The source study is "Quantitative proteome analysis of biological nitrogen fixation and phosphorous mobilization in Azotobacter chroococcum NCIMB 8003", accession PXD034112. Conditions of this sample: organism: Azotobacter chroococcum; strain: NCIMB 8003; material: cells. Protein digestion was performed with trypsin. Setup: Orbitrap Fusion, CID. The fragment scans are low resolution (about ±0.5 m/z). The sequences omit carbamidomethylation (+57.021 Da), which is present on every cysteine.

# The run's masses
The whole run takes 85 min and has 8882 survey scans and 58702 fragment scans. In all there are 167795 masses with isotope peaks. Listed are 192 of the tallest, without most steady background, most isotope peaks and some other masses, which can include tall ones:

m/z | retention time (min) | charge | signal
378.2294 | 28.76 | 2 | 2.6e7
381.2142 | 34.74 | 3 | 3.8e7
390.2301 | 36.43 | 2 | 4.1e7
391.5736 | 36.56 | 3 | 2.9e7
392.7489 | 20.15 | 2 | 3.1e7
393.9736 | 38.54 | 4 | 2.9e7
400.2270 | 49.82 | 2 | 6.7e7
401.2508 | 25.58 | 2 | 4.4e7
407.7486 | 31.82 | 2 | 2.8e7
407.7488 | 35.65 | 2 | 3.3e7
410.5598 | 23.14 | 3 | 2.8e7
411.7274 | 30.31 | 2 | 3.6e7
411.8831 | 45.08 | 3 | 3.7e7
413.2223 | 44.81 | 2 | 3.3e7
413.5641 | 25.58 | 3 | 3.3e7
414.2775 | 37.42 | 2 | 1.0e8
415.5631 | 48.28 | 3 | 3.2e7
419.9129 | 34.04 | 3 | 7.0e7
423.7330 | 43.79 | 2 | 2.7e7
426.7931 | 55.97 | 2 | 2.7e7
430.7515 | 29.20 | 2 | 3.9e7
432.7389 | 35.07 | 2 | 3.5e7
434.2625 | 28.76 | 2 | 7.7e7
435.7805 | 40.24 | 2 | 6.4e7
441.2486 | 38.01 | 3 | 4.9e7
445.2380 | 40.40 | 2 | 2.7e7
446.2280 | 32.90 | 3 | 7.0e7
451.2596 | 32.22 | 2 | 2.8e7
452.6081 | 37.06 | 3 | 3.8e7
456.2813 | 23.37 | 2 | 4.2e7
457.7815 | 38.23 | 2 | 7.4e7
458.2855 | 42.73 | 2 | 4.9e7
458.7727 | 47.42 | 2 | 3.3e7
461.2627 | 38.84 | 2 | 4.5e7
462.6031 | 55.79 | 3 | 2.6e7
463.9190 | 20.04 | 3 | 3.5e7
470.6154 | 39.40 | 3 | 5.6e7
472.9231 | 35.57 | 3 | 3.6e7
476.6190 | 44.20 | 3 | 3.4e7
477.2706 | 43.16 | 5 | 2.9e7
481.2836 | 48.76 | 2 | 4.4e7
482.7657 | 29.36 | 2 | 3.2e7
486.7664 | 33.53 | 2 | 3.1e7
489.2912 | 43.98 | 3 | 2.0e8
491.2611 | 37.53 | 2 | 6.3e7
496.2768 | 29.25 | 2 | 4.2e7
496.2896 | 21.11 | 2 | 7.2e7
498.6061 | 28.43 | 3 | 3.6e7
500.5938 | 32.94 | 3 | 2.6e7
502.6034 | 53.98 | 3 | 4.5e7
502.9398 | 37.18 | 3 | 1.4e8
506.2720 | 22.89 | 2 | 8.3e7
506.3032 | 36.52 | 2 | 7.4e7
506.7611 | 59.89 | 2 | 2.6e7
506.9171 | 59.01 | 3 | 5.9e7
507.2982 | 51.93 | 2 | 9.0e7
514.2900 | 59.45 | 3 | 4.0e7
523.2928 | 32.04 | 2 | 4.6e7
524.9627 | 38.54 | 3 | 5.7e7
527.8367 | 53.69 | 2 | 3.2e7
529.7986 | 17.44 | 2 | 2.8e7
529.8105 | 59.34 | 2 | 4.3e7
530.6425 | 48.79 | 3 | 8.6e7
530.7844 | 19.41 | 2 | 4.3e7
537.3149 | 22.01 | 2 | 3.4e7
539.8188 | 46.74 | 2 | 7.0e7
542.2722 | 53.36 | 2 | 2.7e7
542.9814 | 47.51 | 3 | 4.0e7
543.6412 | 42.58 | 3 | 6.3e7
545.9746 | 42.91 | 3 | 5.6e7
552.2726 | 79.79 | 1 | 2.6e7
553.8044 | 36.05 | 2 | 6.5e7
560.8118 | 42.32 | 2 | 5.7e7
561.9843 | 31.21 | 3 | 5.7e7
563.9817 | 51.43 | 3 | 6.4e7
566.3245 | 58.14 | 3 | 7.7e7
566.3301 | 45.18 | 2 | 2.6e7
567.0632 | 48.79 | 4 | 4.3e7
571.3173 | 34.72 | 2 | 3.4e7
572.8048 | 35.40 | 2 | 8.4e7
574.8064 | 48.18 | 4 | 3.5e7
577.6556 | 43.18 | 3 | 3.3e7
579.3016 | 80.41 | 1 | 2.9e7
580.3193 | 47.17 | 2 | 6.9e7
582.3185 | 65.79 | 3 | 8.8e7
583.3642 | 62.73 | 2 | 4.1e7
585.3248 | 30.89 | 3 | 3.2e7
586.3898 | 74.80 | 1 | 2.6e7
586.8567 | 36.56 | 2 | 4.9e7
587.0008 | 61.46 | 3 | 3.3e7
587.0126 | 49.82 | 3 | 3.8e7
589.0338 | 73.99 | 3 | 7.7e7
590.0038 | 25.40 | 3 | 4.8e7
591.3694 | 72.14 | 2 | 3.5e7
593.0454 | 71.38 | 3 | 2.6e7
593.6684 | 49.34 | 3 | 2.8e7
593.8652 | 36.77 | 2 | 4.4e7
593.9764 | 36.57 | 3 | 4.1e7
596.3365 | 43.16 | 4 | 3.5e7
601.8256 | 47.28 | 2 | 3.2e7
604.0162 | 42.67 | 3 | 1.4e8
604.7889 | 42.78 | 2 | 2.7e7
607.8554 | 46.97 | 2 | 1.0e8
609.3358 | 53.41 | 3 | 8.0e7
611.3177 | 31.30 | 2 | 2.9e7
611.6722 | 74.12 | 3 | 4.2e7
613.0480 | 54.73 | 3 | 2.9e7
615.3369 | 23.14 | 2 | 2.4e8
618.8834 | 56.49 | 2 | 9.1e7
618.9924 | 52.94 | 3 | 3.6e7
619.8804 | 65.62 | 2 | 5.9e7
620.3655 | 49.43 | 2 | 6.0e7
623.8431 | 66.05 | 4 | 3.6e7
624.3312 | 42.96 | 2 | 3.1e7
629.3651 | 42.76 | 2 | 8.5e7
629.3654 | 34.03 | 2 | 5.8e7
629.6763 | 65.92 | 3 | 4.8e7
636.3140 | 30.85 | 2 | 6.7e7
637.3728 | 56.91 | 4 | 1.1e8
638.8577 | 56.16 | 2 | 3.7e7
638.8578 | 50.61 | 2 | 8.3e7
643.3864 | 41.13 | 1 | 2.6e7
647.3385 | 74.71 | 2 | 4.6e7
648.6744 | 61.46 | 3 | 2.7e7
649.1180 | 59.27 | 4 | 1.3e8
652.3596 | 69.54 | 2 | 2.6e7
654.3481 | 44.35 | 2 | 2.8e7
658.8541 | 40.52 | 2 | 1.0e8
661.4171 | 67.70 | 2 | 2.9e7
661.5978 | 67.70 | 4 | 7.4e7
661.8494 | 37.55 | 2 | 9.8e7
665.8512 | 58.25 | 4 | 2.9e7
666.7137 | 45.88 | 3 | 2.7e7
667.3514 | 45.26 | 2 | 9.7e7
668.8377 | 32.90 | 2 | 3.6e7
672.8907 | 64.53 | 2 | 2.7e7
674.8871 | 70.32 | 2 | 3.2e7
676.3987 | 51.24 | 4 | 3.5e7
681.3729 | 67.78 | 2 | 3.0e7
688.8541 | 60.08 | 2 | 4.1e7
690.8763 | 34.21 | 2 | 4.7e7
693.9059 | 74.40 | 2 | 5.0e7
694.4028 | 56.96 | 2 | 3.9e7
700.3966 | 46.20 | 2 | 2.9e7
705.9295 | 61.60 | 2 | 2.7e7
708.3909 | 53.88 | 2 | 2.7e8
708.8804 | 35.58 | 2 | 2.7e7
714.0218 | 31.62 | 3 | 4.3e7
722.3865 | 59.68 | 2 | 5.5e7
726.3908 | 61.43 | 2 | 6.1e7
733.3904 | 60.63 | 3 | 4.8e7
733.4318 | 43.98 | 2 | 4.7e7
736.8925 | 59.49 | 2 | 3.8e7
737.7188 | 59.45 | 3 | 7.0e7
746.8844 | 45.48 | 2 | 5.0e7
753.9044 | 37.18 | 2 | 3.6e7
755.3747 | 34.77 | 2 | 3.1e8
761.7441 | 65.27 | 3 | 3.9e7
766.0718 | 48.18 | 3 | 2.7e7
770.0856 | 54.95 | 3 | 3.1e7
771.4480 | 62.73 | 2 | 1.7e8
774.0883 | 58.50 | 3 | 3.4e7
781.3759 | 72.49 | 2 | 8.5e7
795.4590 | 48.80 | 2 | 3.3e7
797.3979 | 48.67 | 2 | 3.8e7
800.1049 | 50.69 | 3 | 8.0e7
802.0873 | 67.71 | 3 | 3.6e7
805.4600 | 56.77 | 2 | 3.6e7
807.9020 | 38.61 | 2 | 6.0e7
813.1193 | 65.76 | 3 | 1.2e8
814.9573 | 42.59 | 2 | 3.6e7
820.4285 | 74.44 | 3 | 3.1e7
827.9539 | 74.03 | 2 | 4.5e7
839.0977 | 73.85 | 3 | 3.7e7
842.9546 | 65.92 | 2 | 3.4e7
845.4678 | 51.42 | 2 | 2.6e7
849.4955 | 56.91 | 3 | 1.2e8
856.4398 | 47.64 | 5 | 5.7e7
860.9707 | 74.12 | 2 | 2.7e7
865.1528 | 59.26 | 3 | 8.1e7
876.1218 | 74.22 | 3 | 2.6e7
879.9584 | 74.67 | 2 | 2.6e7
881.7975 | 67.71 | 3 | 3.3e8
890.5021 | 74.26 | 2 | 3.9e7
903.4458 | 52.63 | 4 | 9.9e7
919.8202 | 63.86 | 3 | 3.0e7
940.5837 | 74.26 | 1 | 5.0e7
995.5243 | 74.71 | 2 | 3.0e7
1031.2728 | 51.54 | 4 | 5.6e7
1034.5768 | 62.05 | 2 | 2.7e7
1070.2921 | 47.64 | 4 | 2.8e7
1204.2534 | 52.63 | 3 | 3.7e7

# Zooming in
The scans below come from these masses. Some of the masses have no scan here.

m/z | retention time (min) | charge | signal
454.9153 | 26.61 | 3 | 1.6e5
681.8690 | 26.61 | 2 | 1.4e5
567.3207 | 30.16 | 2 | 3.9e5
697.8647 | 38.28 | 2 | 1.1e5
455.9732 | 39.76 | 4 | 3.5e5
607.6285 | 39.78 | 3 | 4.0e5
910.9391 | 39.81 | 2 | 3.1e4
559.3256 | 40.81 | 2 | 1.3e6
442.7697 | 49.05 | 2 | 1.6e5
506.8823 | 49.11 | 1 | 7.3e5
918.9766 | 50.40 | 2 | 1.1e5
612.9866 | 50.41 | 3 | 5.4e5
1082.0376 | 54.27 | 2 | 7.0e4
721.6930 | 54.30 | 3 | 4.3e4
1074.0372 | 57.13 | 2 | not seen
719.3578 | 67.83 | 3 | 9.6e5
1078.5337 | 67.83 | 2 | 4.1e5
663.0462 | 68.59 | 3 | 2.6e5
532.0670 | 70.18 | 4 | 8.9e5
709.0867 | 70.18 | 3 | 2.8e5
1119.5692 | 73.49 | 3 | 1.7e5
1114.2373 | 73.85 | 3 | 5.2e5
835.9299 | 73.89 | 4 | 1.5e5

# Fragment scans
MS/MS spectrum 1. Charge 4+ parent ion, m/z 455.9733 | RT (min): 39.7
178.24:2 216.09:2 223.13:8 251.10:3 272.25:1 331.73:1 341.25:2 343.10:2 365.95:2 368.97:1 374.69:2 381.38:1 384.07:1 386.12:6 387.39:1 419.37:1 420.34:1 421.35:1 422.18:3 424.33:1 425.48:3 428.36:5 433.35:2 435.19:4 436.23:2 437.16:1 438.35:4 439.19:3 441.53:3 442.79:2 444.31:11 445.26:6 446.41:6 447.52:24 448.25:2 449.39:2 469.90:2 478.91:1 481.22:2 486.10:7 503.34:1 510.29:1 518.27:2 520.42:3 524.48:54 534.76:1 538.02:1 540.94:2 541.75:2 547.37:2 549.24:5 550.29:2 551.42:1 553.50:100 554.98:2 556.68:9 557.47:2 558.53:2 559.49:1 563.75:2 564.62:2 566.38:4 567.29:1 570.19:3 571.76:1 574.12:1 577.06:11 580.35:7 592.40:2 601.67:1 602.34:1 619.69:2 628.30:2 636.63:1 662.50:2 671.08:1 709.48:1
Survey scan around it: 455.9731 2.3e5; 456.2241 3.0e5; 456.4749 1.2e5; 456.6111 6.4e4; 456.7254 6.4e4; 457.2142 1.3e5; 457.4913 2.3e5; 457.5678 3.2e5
Candidates: {"YSDDWQRAHLYNPR": "99%"}
Ion assignments: y3 at 386.12, y4 at 549.24, y10^3 at 447.52, y12^3 at 524.48, y13^3 at 553.50, b2 at 251.10, b4 at 481.22, b9^2 at 580.35, a2 at 223.13, y4+i at 550.29

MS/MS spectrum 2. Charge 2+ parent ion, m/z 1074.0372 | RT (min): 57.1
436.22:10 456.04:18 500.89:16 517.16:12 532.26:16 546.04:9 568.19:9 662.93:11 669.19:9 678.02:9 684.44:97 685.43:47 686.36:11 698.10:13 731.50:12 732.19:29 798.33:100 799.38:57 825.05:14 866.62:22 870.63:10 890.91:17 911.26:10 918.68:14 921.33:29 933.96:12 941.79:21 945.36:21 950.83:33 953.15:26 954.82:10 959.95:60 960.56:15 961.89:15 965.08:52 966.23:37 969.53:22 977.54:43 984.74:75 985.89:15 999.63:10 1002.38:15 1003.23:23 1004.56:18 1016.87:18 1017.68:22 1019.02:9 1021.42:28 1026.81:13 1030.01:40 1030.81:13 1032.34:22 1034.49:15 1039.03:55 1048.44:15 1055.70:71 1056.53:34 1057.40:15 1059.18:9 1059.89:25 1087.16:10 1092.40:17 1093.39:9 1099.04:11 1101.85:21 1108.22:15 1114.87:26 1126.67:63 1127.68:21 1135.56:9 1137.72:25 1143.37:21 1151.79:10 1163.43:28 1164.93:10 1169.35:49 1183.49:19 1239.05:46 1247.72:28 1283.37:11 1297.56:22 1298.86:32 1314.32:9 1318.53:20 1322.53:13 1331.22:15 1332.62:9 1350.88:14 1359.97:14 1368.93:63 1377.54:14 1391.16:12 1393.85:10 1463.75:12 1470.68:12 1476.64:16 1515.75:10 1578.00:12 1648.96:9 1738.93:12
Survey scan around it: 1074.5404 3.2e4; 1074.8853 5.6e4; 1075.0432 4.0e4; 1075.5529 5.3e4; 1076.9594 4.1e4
Candidates: {"MNASQTESTAAASVNPGEILR": "90%"}
Ion assignments: y6 at 684.44, y7 at 798.33, y9 at 984.74, y10 at 1055.70, y11 at 1126.67, y13 at 1298.86, b5 at 532.26, b10 at 1021.42, b11 at 1092.40, b12 at 1163.43, b15 at 1463.75, b14-NH3 at 1332.62, y6+i at 685.43, y7+i at 799.38, y9+i at 985.89, y10+i at 1056.53, b11+i at 1093.39, y11+i at 1127.68

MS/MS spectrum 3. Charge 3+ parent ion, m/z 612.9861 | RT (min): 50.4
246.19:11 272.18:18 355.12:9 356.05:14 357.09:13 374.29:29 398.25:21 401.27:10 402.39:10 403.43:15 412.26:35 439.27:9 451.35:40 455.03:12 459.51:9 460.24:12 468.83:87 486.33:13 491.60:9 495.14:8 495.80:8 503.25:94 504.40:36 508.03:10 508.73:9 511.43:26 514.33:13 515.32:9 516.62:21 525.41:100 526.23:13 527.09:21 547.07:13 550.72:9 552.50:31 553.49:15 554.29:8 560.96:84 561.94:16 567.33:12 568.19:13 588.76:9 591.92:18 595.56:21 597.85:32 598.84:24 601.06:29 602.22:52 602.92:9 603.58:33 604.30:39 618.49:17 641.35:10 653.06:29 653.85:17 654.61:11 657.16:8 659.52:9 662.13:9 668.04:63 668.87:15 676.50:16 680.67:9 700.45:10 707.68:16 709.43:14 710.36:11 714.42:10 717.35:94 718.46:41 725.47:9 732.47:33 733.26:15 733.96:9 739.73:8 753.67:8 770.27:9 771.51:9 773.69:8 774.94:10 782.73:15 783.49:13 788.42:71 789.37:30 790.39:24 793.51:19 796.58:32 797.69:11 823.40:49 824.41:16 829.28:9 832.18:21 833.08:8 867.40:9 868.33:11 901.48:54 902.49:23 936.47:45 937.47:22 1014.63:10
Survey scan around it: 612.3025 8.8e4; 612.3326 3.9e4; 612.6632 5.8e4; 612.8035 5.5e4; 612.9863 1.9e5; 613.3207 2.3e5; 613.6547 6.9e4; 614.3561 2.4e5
Candidates: {"NSHEQNIILADVEQAR": "99%"}
Ion assignments: y2 at 246.19, y3 at 374.29, y4 at 503.25, y5 at 602.22, y6 at 717.35, y7 at 788.42, y8 at 901.48, y8^2 at 451.35, y9 at 1014.63, y9^2 at 508.03, b7 at 823.40, b7^2 at 412.26, b8 at 936.47, b8^2 at 468.83, b9^2 at 525.41, b10^2 at 560.96, b11^2 at 618.49, b12^2 at 668.04, b13^2 at 732.47, b14^2 at 796.58, b15^2 at 832.18, y4+i at 504.40, y6+i at 718.46, y7+i at 789.37, b7+i at 824.41, y8+i at 902.49, b8+i at 937.47

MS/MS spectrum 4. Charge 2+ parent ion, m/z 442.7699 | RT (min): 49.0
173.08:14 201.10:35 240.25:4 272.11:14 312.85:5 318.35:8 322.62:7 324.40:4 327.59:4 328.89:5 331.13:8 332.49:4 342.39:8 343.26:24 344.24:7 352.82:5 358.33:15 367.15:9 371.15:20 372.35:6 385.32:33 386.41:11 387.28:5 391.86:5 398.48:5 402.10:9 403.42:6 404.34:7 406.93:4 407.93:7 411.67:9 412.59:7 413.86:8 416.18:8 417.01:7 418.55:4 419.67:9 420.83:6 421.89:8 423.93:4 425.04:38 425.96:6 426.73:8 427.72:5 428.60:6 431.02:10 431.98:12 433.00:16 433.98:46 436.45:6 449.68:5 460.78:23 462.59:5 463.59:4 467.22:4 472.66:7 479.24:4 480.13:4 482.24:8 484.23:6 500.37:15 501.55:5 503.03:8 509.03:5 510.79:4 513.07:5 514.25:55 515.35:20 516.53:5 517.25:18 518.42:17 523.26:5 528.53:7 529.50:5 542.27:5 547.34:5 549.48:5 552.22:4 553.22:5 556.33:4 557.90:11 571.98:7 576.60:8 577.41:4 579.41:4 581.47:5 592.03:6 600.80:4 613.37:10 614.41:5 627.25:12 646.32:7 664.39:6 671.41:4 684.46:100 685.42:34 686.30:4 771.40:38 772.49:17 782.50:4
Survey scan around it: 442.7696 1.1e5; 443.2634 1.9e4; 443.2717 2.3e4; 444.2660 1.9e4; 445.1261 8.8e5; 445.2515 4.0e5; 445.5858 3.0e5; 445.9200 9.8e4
Candidates: {"ISGLELPR": "99%"}
Ion assignments: y2 at 272.11, y3 at 385.32, y4 at 514.25, y5 at 627.25, y6 at 684.46, y7 at 771.40, b2 at 201.10, b4 at 371.15, b5 at 500.37, b6 at 613.37, y3-H2O at 367.15, b5-H2O at 482.24, a2 at 173.08, p-H2O^2 at 433.98, y3+i at 386.41, b5+i at 501.55, y4+i at 515.35, b6+i at 614.41, y6+i at 685.42, y7+i at 772.49

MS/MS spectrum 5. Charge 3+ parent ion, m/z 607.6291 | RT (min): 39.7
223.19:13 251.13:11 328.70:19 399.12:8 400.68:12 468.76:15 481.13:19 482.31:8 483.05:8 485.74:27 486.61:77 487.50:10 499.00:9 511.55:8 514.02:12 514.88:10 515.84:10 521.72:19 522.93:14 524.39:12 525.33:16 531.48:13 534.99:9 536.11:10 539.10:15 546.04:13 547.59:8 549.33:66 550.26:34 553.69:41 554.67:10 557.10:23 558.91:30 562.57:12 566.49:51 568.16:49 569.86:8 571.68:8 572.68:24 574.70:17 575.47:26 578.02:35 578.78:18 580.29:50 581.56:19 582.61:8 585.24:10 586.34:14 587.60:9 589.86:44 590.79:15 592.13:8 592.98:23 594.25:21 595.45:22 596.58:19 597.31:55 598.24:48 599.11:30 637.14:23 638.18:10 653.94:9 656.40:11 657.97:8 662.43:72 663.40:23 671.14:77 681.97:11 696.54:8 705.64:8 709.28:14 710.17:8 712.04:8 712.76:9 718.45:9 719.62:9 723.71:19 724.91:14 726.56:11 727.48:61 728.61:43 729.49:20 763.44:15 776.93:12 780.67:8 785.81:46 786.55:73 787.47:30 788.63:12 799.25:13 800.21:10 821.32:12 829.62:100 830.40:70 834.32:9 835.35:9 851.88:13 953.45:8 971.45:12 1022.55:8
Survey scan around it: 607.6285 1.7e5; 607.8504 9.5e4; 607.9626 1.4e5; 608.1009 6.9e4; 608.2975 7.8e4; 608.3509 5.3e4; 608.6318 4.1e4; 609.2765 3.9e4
Same neutral mass as scan 1, at another charge and at about the same time. Recurring here: that scan's b2, b4, b9^2 and y4.
Candidates: {"YSDDWQRAHLYNPR": "99%"}
Ion assignments: y4 at 549.33, y5 at 662.43, y6 at 799.25, y8^2 at 514.02, y9^2 at 578.02, y10^2 at 671.14, y12^2 at 785.81, y13^2 at 829.62, b2 at 251.13, b4 at 481.13, b8 at 1022.55, b9^2 at 580.29, b11^2 at 718.45, a2 at 223.19, b4+i at 482.31, y5+i at 663.40

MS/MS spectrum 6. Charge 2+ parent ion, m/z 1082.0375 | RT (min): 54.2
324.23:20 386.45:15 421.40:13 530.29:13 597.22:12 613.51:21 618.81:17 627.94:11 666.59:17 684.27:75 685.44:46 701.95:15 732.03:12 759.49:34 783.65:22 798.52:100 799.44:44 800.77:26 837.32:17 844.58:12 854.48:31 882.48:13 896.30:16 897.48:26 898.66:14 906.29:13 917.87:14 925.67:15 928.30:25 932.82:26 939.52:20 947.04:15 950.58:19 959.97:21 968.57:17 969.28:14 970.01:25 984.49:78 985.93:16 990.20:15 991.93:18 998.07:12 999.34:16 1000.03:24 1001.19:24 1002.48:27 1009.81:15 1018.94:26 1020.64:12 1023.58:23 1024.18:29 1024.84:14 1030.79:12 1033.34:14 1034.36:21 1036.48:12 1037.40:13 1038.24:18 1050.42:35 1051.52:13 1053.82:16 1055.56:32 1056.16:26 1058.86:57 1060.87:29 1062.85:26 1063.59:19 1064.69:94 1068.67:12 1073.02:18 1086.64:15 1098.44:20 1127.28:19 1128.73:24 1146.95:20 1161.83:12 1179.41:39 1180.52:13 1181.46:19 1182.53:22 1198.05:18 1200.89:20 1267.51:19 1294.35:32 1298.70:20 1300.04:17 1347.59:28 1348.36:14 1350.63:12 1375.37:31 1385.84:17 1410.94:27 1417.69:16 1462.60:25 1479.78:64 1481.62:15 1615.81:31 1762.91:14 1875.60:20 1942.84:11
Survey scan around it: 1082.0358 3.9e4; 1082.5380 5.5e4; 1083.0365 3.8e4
Compared with scan 2, the neutral mass is about 16.00 Da heavier. Shared peaks include that scan's y6, y7, y9, y10 and y13. Shifted by that mass: scan 2's b10 to 1037.40, b12 to 1179.41, b15 to 1479.78.
Candidates: {"M[+15.9949]NASQTESTAAASVNPGEILR": "99%"}
Ion assignments: y4 at 530.29, y6 at 684.27, y7 at 798.52, y8 at 897.48, y9 at 984.49, y10 at 1055.56, y13 at 1298.70, y14 at 1385.84, y16 at 1615.81, b10 at 1037.40, b12 at 1179.41, b15 at 1479.78, b18 at 1762.91, b14-H2O at 1347.59, b15-NH3 at 1462.60, a8 at 837.32, p-H2O^2 at 1073.02, y7+i at 799.44, y8+i at 898.66, b12+i at 1180.52

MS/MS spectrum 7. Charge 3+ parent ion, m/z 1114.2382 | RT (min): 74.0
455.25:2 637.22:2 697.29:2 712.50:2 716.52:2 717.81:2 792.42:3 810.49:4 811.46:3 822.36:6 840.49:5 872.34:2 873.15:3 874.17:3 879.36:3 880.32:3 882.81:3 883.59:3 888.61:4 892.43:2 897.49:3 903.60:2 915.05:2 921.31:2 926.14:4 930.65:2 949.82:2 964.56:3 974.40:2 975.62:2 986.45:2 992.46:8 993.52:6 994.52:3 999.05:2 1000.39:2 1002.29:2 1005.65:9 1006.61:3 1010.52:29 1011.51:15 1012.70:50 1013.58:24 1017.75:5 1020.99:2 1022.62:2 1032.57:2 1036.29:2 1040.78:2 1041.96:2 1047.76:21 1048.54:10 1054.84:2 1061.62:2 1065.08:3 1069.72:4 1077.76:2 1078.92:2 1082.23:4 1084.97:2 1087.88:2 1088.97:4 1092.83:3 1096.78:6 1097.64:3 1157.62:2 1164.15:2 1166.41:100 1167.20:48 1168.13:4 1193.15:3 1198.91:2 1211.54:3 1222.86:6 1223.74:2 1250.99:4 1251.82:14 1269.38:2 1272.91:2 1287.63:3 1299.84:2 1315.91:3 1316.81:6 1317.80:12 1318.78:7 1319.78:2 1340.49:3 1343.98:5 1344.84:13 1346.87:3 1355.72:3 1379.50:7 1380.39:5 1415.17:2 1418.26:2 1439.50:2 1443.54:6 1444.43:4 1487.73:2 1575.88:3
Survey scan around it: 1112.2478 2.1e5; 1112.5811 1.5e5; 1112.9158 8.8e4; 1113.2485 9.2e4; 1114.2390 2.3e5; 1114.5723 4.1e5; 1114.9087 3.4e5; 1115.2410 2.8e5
Candidates: {"EAPASGAAGGAGIPPIPPVDFAKYGEVEEVAMSR": "90%"}
Ion assignments: y18^2 at 1012.70, y21^2 at 1166.41, y22^2 at 1222.86, y26^2 at 1343.98, y29^2 at 1443.54, y32^3 at 1047.76, b11 at 840.49, b12 at 897.49, b13 at 1010.52, b16 at 1317.80, b16-H2O at 1299.84, b13+i at 1011.51, b16+i at 1318.78

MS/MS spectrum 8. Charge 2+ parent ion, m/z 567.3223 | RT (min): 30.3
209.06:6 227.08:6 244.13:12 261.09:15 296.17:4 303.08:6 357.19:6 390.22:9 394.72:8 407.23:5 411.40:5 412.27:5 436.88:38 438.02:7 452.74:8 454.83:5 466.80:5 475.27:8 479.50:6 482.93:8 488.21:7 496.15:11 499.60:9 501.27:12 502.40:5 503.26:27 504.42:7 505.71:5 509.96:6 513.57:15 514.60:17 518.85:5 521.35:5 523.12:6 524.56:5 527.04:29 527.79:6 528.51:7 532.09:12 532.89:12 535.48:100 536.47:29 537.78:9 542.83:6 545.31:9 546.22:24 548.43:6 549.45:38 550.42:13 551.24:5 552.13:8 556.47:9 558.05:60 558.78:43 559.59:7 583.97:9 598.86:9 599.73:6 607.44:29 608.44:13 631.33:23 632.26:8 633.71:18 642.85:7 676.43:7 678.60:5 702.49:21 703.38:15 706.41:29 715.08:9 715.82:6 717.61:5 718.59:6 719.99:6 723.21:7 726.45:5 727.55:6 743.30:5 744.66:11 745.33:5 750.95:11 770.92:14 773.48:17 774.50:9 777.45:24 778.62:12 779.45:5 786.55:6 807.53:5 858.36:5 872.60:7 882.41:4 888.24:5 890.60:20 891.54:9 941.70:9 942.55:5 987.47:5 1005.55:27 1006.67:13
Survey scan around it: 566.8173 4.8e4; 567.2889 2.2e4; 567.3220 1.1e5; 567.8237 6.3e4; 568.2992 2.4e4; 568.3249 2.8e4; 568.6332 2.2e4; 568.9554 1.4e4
Candidates: {"KDIAVAEM[+15.9949]IK": "99%"}
Ion assignments: y3 at 407.23, y5 at 607.44, y6 at 706.41, y7 at 777.45, y8 at 890.60, y9 at 1005.55, y9^2 at 503.26, b2 at 244.13, b3 at 357.19, b7 at 727.55, y3-NH3 at 390.22, y8-H2O at 872.60, y8-H2O^2 at 436.88, b2-NH3 at 227.08, b4-NH3 at 411.40, p-H2O^2 at 558.05, y5+i at 608.44, y7+i at 778.62, y8+i at 891.54, y9+i at 1006.67

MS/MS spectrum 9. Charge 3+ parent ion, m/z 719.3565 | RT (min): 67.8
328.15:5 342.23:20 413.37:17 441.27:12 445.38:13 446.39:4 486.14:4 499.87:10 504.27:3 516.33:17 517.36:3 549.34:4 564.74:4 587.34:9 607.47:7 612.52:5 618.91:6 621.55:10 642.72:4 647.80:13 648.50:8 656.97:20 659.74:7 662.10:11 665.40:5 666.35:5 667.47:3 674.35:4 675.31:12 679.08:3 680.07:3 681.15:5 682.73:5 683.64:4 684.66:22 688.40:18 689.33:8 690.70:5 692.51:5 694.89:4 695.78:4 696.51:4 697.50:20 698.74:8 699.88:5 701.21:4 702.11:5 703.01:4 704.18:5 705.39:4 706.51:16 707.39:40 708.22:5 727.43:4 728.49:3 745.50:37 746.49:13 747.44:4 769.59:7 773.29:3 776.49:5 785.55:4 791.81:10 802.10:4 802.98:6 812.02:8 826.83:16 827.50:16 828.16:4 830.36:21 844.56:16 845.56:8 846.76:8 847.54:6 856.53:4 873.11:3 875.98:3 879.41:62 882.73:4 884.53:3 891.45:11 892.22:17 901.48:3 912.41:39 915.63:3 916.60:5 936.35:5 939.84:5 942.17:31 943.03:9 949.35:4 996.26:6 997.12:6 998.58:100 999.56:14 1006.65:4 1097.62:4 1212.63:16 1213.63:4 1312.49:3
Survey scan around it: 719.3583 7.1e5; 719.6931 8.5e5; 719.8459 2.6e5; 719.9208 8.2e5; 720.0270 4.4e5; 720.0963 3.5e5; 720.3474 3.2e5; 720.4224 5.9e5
Candidates: {"SGETEDSTIADLAVGTAAGQIK with a sodium ion in place of a proton (+21.982 Da); the site is not settled": "90%"}
Ion assignments: y4 at 445.38, y5 at 516.33, y6 at 587.34, y7 at 688.40, y8 at 745.50, y9 at 844.56, y10 at 915.63, y13^2 at 618.91, y14^2 at 675.31, y16^2 at 769.59, y17^2 at 826.83, y18^2 at 891.45, y19^2 at 942.17, y20^2 at 1006.65, b5 at 504.27, b11^2 at 564.74, b12^2 at 621.55, b13^2 at 656.97, b14^2 at 706.51, y8-H2O at 727.43, b13-H2O^2 at 647.80, b14-H2O^2 at 697.50, y4+i at 446.39, y5+i at 517.36, y7+i at 689.33, y8+i at 746.49, y9+i at 845.56

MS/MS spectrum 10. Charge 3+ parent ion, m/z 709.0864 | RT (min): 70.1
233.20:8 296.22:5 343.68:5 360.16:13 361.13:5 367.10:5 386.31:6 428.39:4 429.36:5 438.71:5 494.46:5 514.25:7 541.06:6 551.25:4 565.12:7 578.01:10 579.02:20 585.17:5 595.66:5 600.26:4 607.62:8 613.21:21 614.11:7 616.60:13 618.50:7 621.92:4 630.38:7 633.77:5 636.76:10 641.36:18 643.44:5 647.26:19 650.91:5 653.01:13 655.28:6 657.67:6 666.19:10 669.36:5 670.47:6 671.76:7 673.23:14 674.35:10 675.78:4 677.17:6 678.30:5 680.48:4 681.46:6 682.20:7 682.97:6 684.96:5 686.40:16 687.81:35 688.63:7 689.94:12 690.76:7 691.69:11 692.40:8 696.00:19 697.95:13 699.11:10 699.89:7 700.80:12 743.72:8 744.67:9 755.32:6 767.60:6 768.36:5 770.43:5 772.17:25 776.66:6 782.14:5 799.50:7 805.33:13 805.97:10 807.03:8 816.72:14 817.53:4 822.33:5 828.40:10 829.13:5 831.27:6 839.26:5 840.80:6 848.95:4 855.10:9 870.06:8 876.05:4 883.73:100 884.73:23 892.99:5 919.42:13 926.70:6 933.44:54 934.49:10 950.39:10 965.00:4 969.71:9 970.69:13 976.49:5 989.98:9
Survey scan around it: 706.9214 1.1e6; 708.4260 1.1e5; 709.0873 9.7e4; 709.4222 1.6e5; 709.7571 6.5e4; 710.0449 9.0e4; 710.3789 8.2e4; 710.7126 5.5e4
Candidates: {"M[+15.9949]LVGVNVLADAVKATLGPKGR": "95%"}
Ion assignments: y8 at 799.50, y16^2 at 805.33, y17^2 at 855.10, y19^2 at 933.44, y20^2 at 989.98, b6 at 630.38, b6-NH3 at 613.21, y3 or b3 at 360.16, y18^2 or b18^2 at 883.73, b6-NH3+i at 614.11

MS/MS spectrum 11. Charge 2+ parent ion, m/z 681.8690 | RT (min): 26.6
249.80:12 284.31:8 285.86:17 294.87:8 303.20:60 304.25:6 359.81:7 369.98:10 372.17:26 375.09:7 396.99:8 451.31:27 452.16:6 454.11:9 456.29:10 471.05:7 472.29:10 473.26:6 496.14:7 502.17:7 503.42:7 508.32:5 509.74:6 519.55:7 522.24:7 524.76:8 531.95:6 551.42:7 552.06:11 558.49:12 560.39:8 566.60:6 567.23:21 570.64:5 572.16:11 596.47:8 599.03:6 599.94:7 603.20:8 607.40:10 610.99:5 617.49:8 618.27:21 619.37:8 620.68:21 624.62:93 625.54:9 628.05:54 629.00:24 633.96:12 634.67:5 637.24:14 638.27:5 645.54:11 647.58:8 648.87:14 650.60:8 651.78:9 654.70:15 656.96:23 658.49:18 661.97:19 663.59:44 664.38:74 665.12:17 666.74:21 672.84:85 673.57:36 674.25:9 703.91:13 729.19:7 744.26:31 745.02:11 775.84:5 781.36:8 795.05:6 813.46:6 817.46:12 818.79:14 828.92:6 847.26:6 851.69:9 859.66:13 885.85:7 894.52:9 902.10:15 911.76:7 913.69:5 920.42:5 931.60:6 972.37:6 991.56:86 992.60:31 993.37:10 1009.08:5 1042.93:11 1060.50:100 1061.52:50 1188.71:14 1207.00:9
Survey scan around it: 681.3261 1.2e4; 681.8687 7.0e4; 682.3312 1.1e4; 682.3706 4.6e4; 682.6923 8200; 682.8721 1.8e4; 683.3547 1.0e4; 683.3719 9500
Candidates: {"ASGRPLYVSEQR": "99%"}
Ion assignments: y2 at 303.20, y5 at 618.27, y6 at 781.36, y7 at 894.52, y8 at 991.56, b4 at 372.17, b9 at 931.60, b10 at 1060.50, b11 at 1188.71, y4-NH3 at 502.17, b5-H2O at 451.31, p-H2O^2 at 672.84, y5+i at 619.37, y8+i at 992.60, b10+i at 1061.52

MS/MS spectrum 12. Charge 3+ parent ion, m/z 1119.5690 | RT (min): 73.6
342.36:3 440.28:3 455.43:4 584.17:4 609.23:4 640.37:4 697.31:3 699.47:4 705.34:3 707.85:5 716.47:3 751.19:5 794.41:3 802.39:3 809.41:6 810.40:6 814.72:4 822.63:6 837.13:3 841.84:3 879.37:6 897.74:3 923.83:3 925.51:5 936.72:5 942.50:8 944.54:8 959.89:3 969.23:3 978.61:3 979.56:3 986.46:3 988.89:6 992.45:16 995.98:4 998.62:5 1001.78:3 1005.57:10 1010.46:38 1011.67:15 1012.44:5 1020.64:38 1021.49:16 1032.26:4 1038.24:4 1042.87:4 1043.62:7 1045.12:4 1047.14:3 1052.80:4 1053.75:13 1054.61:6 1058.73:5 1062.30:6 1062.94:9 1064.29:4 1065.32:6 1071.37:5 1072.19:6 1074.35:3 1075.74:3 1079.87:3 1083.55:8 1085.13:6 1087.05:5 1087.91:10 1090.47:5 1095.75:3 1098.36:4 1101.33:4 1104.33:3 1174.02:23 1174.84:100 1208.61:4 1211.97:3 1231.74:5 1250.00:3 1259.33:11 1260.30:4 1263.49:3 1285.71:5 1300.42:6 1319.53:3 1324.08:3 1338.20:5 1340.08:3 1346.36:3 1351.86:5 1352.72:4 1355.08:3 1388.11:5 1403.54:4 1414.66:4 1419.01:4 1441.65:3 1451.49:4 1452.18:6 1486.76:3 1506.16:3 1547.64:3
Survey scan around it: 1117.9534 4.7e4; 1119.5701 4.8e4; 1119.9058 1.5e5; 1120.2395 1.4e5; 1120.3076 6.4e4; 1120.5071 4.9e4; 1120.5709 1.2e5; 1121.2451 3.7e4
Compared with scan 7, this peptide measures about 15.99 Da heavier. Recurring here: scan 7's b13. Moved by the same mass, divided by the ion's charge: that scan's y18^2 to 1020.64, y21^2 to 1174.02.
Candidates: {"EAPASGAAGGAGIPPIPPVDFAKYGEVEEVAM[+15.9949]SR": "90%"}
Ion assignments: y18^2 at 1020.64, y21^2 at 1174.02, y23^2 at 1259.33, b7 at 584.17, b13 at 1010.46, b17 at 1414.66, b13-H2O at 992.45

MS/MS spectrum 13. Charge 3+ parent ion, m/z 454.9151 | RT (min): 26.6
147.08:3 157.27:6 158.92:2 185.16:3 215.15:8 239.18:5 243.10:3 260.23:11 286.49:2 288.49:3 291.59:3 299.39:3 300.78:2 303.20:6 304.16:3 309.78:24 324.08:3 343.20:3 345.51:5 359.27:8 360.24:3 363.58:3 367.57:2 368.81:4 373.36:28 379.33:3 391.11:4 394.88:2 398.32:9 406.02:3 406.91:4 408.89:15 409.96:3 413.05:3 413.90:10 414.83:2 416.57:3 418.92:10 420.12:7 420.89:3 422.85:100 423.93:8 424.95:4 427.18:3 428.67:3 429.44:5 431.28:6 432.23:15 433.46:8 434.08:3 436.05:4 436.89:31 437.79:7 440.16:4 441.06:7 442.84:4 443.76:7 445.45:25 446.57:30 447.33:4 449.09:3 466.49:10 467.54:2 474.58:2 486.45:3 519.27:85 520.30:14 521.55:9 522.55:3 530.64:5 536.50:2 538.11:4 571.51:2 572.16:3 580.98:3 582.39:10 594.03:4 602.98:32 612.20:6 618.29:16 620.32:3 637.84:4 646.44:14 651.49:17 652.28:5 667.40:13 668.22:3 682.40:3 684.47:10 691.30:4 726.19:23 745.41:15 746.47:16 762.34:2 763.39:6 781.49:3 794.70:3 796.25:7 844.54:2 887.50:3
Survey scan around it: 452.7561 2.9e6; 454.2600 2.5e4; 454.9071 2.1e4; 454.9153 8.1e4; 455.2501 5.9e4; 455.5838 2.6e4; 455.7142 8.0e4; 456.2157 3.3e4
The same neutral mass as scan 11, at another charge and at about the same time. The peaks in common include scan 11's y2, y5 and y6.
Candidates: {"ASGRPLYVSEQR": "99%"}
Ion assignments: y2 at 303.20, y3 at 432.23, y4 at 519.27, y4^2 at 260.23, y5 at 618.29, y5^2 at 309.78, y6 at 781.49, y10^2 at 602.98, y11^2 at 646.44, b6 at 582.39, b7 at 745.41, b7^2 at 373.36, b8 at 844.54, b8^2 at 422.85, b9^2 at 466.49, b8-H2O^2 at 413.90, y4+i at 520.30

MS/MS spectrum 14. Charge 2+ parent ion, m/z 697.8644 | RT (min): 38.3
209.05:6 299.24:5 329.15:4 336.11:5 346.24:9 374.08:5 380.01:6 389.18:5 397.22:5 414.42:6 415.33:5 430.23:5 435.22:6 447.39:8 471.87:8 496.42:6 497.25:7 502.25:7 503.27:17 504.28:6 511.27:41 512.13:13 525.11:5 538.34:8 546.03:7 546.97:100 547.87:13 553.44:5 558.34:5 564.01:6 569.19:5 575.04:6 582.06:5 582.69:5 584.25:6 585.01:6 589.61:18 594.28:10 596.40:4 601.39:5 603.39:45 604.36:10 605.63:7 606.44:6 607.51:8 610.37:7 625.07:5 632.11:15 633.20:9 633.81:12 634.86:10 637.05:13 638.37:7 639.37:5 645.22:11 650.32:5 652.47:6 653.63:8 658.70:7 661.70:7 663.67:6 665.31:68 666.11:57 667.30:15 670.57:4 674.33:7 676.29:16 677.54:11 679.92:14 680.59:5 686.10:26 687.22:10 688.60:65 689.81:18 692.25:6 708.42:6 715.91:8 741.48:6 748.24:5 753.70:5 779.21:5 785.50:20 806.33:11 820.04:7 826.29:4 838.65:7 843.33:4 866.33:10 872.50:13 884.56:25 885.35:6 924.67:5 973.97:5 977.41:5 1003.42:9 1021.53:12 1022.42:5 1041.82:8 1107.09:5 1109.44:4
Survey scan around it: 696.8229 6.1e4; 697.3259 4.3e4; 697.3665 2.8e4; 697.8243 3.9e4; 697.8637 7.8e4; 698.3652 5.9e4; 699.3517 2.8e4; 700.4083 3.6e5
Candidates: {"EGDRVEVVHAIGGG": "90%", "DGDRVEIVHAIGGG": "5%"}
More than one sequence is compatible with the scan.
Ion assignments (top candidate): y5 at 374.08, y6 at 511.27, y7 at 610.37, b6 at 686.10, b7 at 785.50, b8 at 884.56, b9 at 1021.53, b10^2 at 546.97, b11^2 at 603.39, b12^2 at 632.11, b8-H2O at 866.33, b9-H2O at 1003.42, a4 at 430.23, p-H2O^2 at 688.60, y6+i at 512.13, b6+i at 687.22, b9+i at 1022.42

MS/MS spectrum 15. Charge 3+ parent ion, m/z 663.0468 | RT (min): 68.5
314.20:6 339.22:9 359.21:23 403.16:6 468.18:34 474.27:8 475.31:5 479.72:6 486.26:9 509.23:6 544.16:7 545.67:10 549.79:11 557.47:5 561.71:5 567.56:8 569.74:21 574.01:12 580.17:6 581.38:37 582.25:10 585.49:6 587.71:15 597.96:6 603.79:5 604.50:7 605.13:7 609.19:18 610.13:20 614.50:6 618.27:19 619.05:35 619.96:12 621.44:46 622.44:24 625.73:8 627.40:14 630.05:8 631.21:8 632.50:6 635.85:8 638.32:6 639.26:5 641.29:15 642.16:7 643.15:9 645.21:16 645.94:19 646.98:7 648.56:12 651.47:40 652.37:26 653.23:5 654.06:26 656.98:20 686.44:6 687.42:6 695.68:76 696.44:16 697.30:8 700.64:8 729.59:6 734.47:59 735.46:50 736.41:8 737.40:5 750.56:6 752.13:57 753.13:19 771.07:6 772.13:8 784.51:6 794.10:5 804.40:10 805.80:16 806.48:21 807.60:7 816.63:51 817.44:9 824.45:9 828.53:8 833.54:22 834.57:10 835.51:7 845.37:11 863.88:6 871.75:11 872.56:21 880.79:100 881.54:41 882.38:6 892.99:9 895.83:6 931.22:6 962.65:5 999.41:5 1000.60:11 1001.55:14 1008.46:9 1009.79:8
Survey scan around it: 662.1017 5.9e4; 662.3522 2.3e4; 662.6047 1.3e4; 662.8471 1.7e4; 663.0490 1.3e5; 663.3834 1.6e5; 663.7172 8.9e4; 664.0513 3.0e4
Candidates: {"QVQELATAGQKVLFDLAR": "99%"}
Ion assignments: y3 at 359.21, y4 at 474.27, y5 at 621.44, y6 at 734.47, y7 at 833.54, y9^2 at 545.67, y10^2 at 574.01, y13^2 at 695.68, y14^2 at 752.13, y15^2 at 816.63, y16^2 at 880.79, b12^2 at 627.40, b3-NH3 at 339.22, b8-NH3 at 824.45, b16^2 or y16-H2O^2 at 871.75, y5+i at 622.44, y7+i at 834.57

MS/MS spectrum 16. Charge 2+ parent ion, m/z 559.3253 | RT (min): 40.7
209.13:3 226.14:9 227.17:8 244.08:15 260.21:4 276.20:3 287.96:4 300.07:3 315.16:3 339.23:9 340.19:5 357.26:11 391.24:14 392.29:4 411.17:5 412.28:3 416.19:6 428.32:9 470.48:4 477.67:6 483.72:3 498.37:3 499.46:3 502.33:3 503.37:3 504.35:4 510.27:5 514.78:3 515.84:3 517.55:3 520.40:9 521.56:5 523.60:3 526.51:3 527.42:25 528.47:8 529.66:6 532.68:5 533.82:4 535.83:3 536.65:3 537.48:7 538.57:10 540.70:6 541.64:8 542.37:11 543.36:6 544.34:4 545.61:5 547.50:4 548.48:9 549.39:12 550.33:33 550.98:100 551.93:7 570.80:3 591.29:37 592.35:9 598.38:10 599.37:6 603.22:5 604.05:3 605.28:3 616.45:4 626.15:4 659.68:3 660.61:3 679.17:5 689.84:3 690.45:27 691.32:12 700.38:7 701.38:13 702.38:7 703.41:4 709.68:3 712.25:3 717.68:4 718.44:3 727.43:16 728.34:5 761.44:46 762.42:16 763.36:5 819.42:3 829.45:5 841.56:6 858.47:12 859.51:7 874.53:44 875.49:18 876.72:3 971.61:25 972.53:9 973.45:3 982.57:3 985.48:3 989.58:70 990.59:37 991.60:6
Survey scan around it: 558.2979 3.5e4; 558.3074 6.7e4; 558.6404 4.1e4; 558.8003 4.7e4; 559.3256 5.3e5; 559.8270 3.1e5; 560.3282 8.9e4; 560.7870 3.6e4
Relative to scan 8, this peptide measures about 15.99 Da lighter. Shared peaks include that scan's b2, b3 and b7. Shifted by that mass: that scan's y3 to 391.24, y5 to 591.29, y6 to 690.45, y7 to 761.44, y8 to 874.53.
Candidates: {"KDIAVAEMIK": "99%"}
Ion assignments: y2 at 260.21, y3 at 391.24, y4 at 520.40, y5 at 591.29, y6 at 690.45, y7 at 761.44, y8 at 874.53, y9 at 989.58, b2 at 244.08, b3 at 357.26, b4 at 428.32, b5 at 527.42, b6 at 598.38, b7 at 727.43, b8 at 858.47, b9 at 971.61, y4-H2O at 502.33, b2-H2O at 226.14, b3-H2O at 339.23, b4-NH3 at 411.17, p-H2O^2 at 550.33, y3+i at 392.29, b5+i at 528.47, y5+i at 592.35, y6+i at 691.32, b7+i at 728.34, y7+i at 762.42, b8+i at 859.51, y8+i at 875.49, y9+i at 990.59

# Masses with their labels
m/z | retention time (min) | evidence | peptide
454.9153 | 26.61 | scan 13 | ASGRPLYVSEQR
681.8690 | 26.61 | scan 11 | ASGRPLYVSEQR
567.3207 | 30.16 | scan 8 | KDIAVAEM[+15.9949]IK
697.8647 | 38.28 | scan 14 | EGDRVEVVHAIGGG
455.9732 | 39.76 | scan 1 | YSDDWQRAHLYNPR
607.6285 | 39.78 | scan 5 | YSDDWQRAHLYNPR
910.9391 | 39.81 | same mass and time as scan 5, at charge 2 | YSDDWQRAHLYNPR
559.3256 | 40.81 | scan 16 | KDIAVAEMIK
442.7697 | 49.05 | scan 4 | ISGLELPR
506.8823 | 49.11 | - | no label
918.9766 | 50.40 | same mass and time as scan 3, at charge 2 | NSHEQNIILADVEQAR
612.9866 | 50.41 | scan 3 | NSHEQNIILADVEQAR
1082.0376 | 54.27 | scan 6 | M[+15.9949]NASQTESTAAASVNPGEILR
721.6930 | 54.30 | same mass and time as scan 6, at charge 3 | M[+15.9949]NASQTESTAAASVNPGEILR
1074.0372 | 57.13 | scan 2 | MNASQTESTAAASVNPGEILR
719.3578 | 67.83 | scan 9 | SGETEDSTIADLAVGTAAGQIK with a sodium ion in place of a proton (+21.982 Da) (unlocalised)
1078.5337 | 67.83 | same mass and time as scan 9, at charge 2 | SGETEDSTIADLAVGTAAGQIK with a sodium ion in place of a proton (+21.982 Da); the site is not settled
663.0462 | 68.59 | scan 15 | QVQELATAGQKVLFDLAR
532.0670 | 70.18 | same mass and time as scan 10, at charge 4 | M[+15.9949]LVGVNVLADAVKATLGPKGR
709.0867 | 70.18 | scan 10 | M[+15.9949]LVGVNVLADAVKATLGPKGR
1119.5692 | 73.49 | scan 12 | EAPASGAAGGAGIPPIPPVDFAKYGEVEEVAM[+15.9949]SR
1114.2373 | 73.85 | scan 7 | EAPASGAAGGAGIPPIPPVDFAKYGEVEEVAMSR
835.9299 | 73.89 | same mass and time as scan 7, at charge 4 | EAPASGAAGGAGIPPIPPVDFAKYGEVEEVAMSR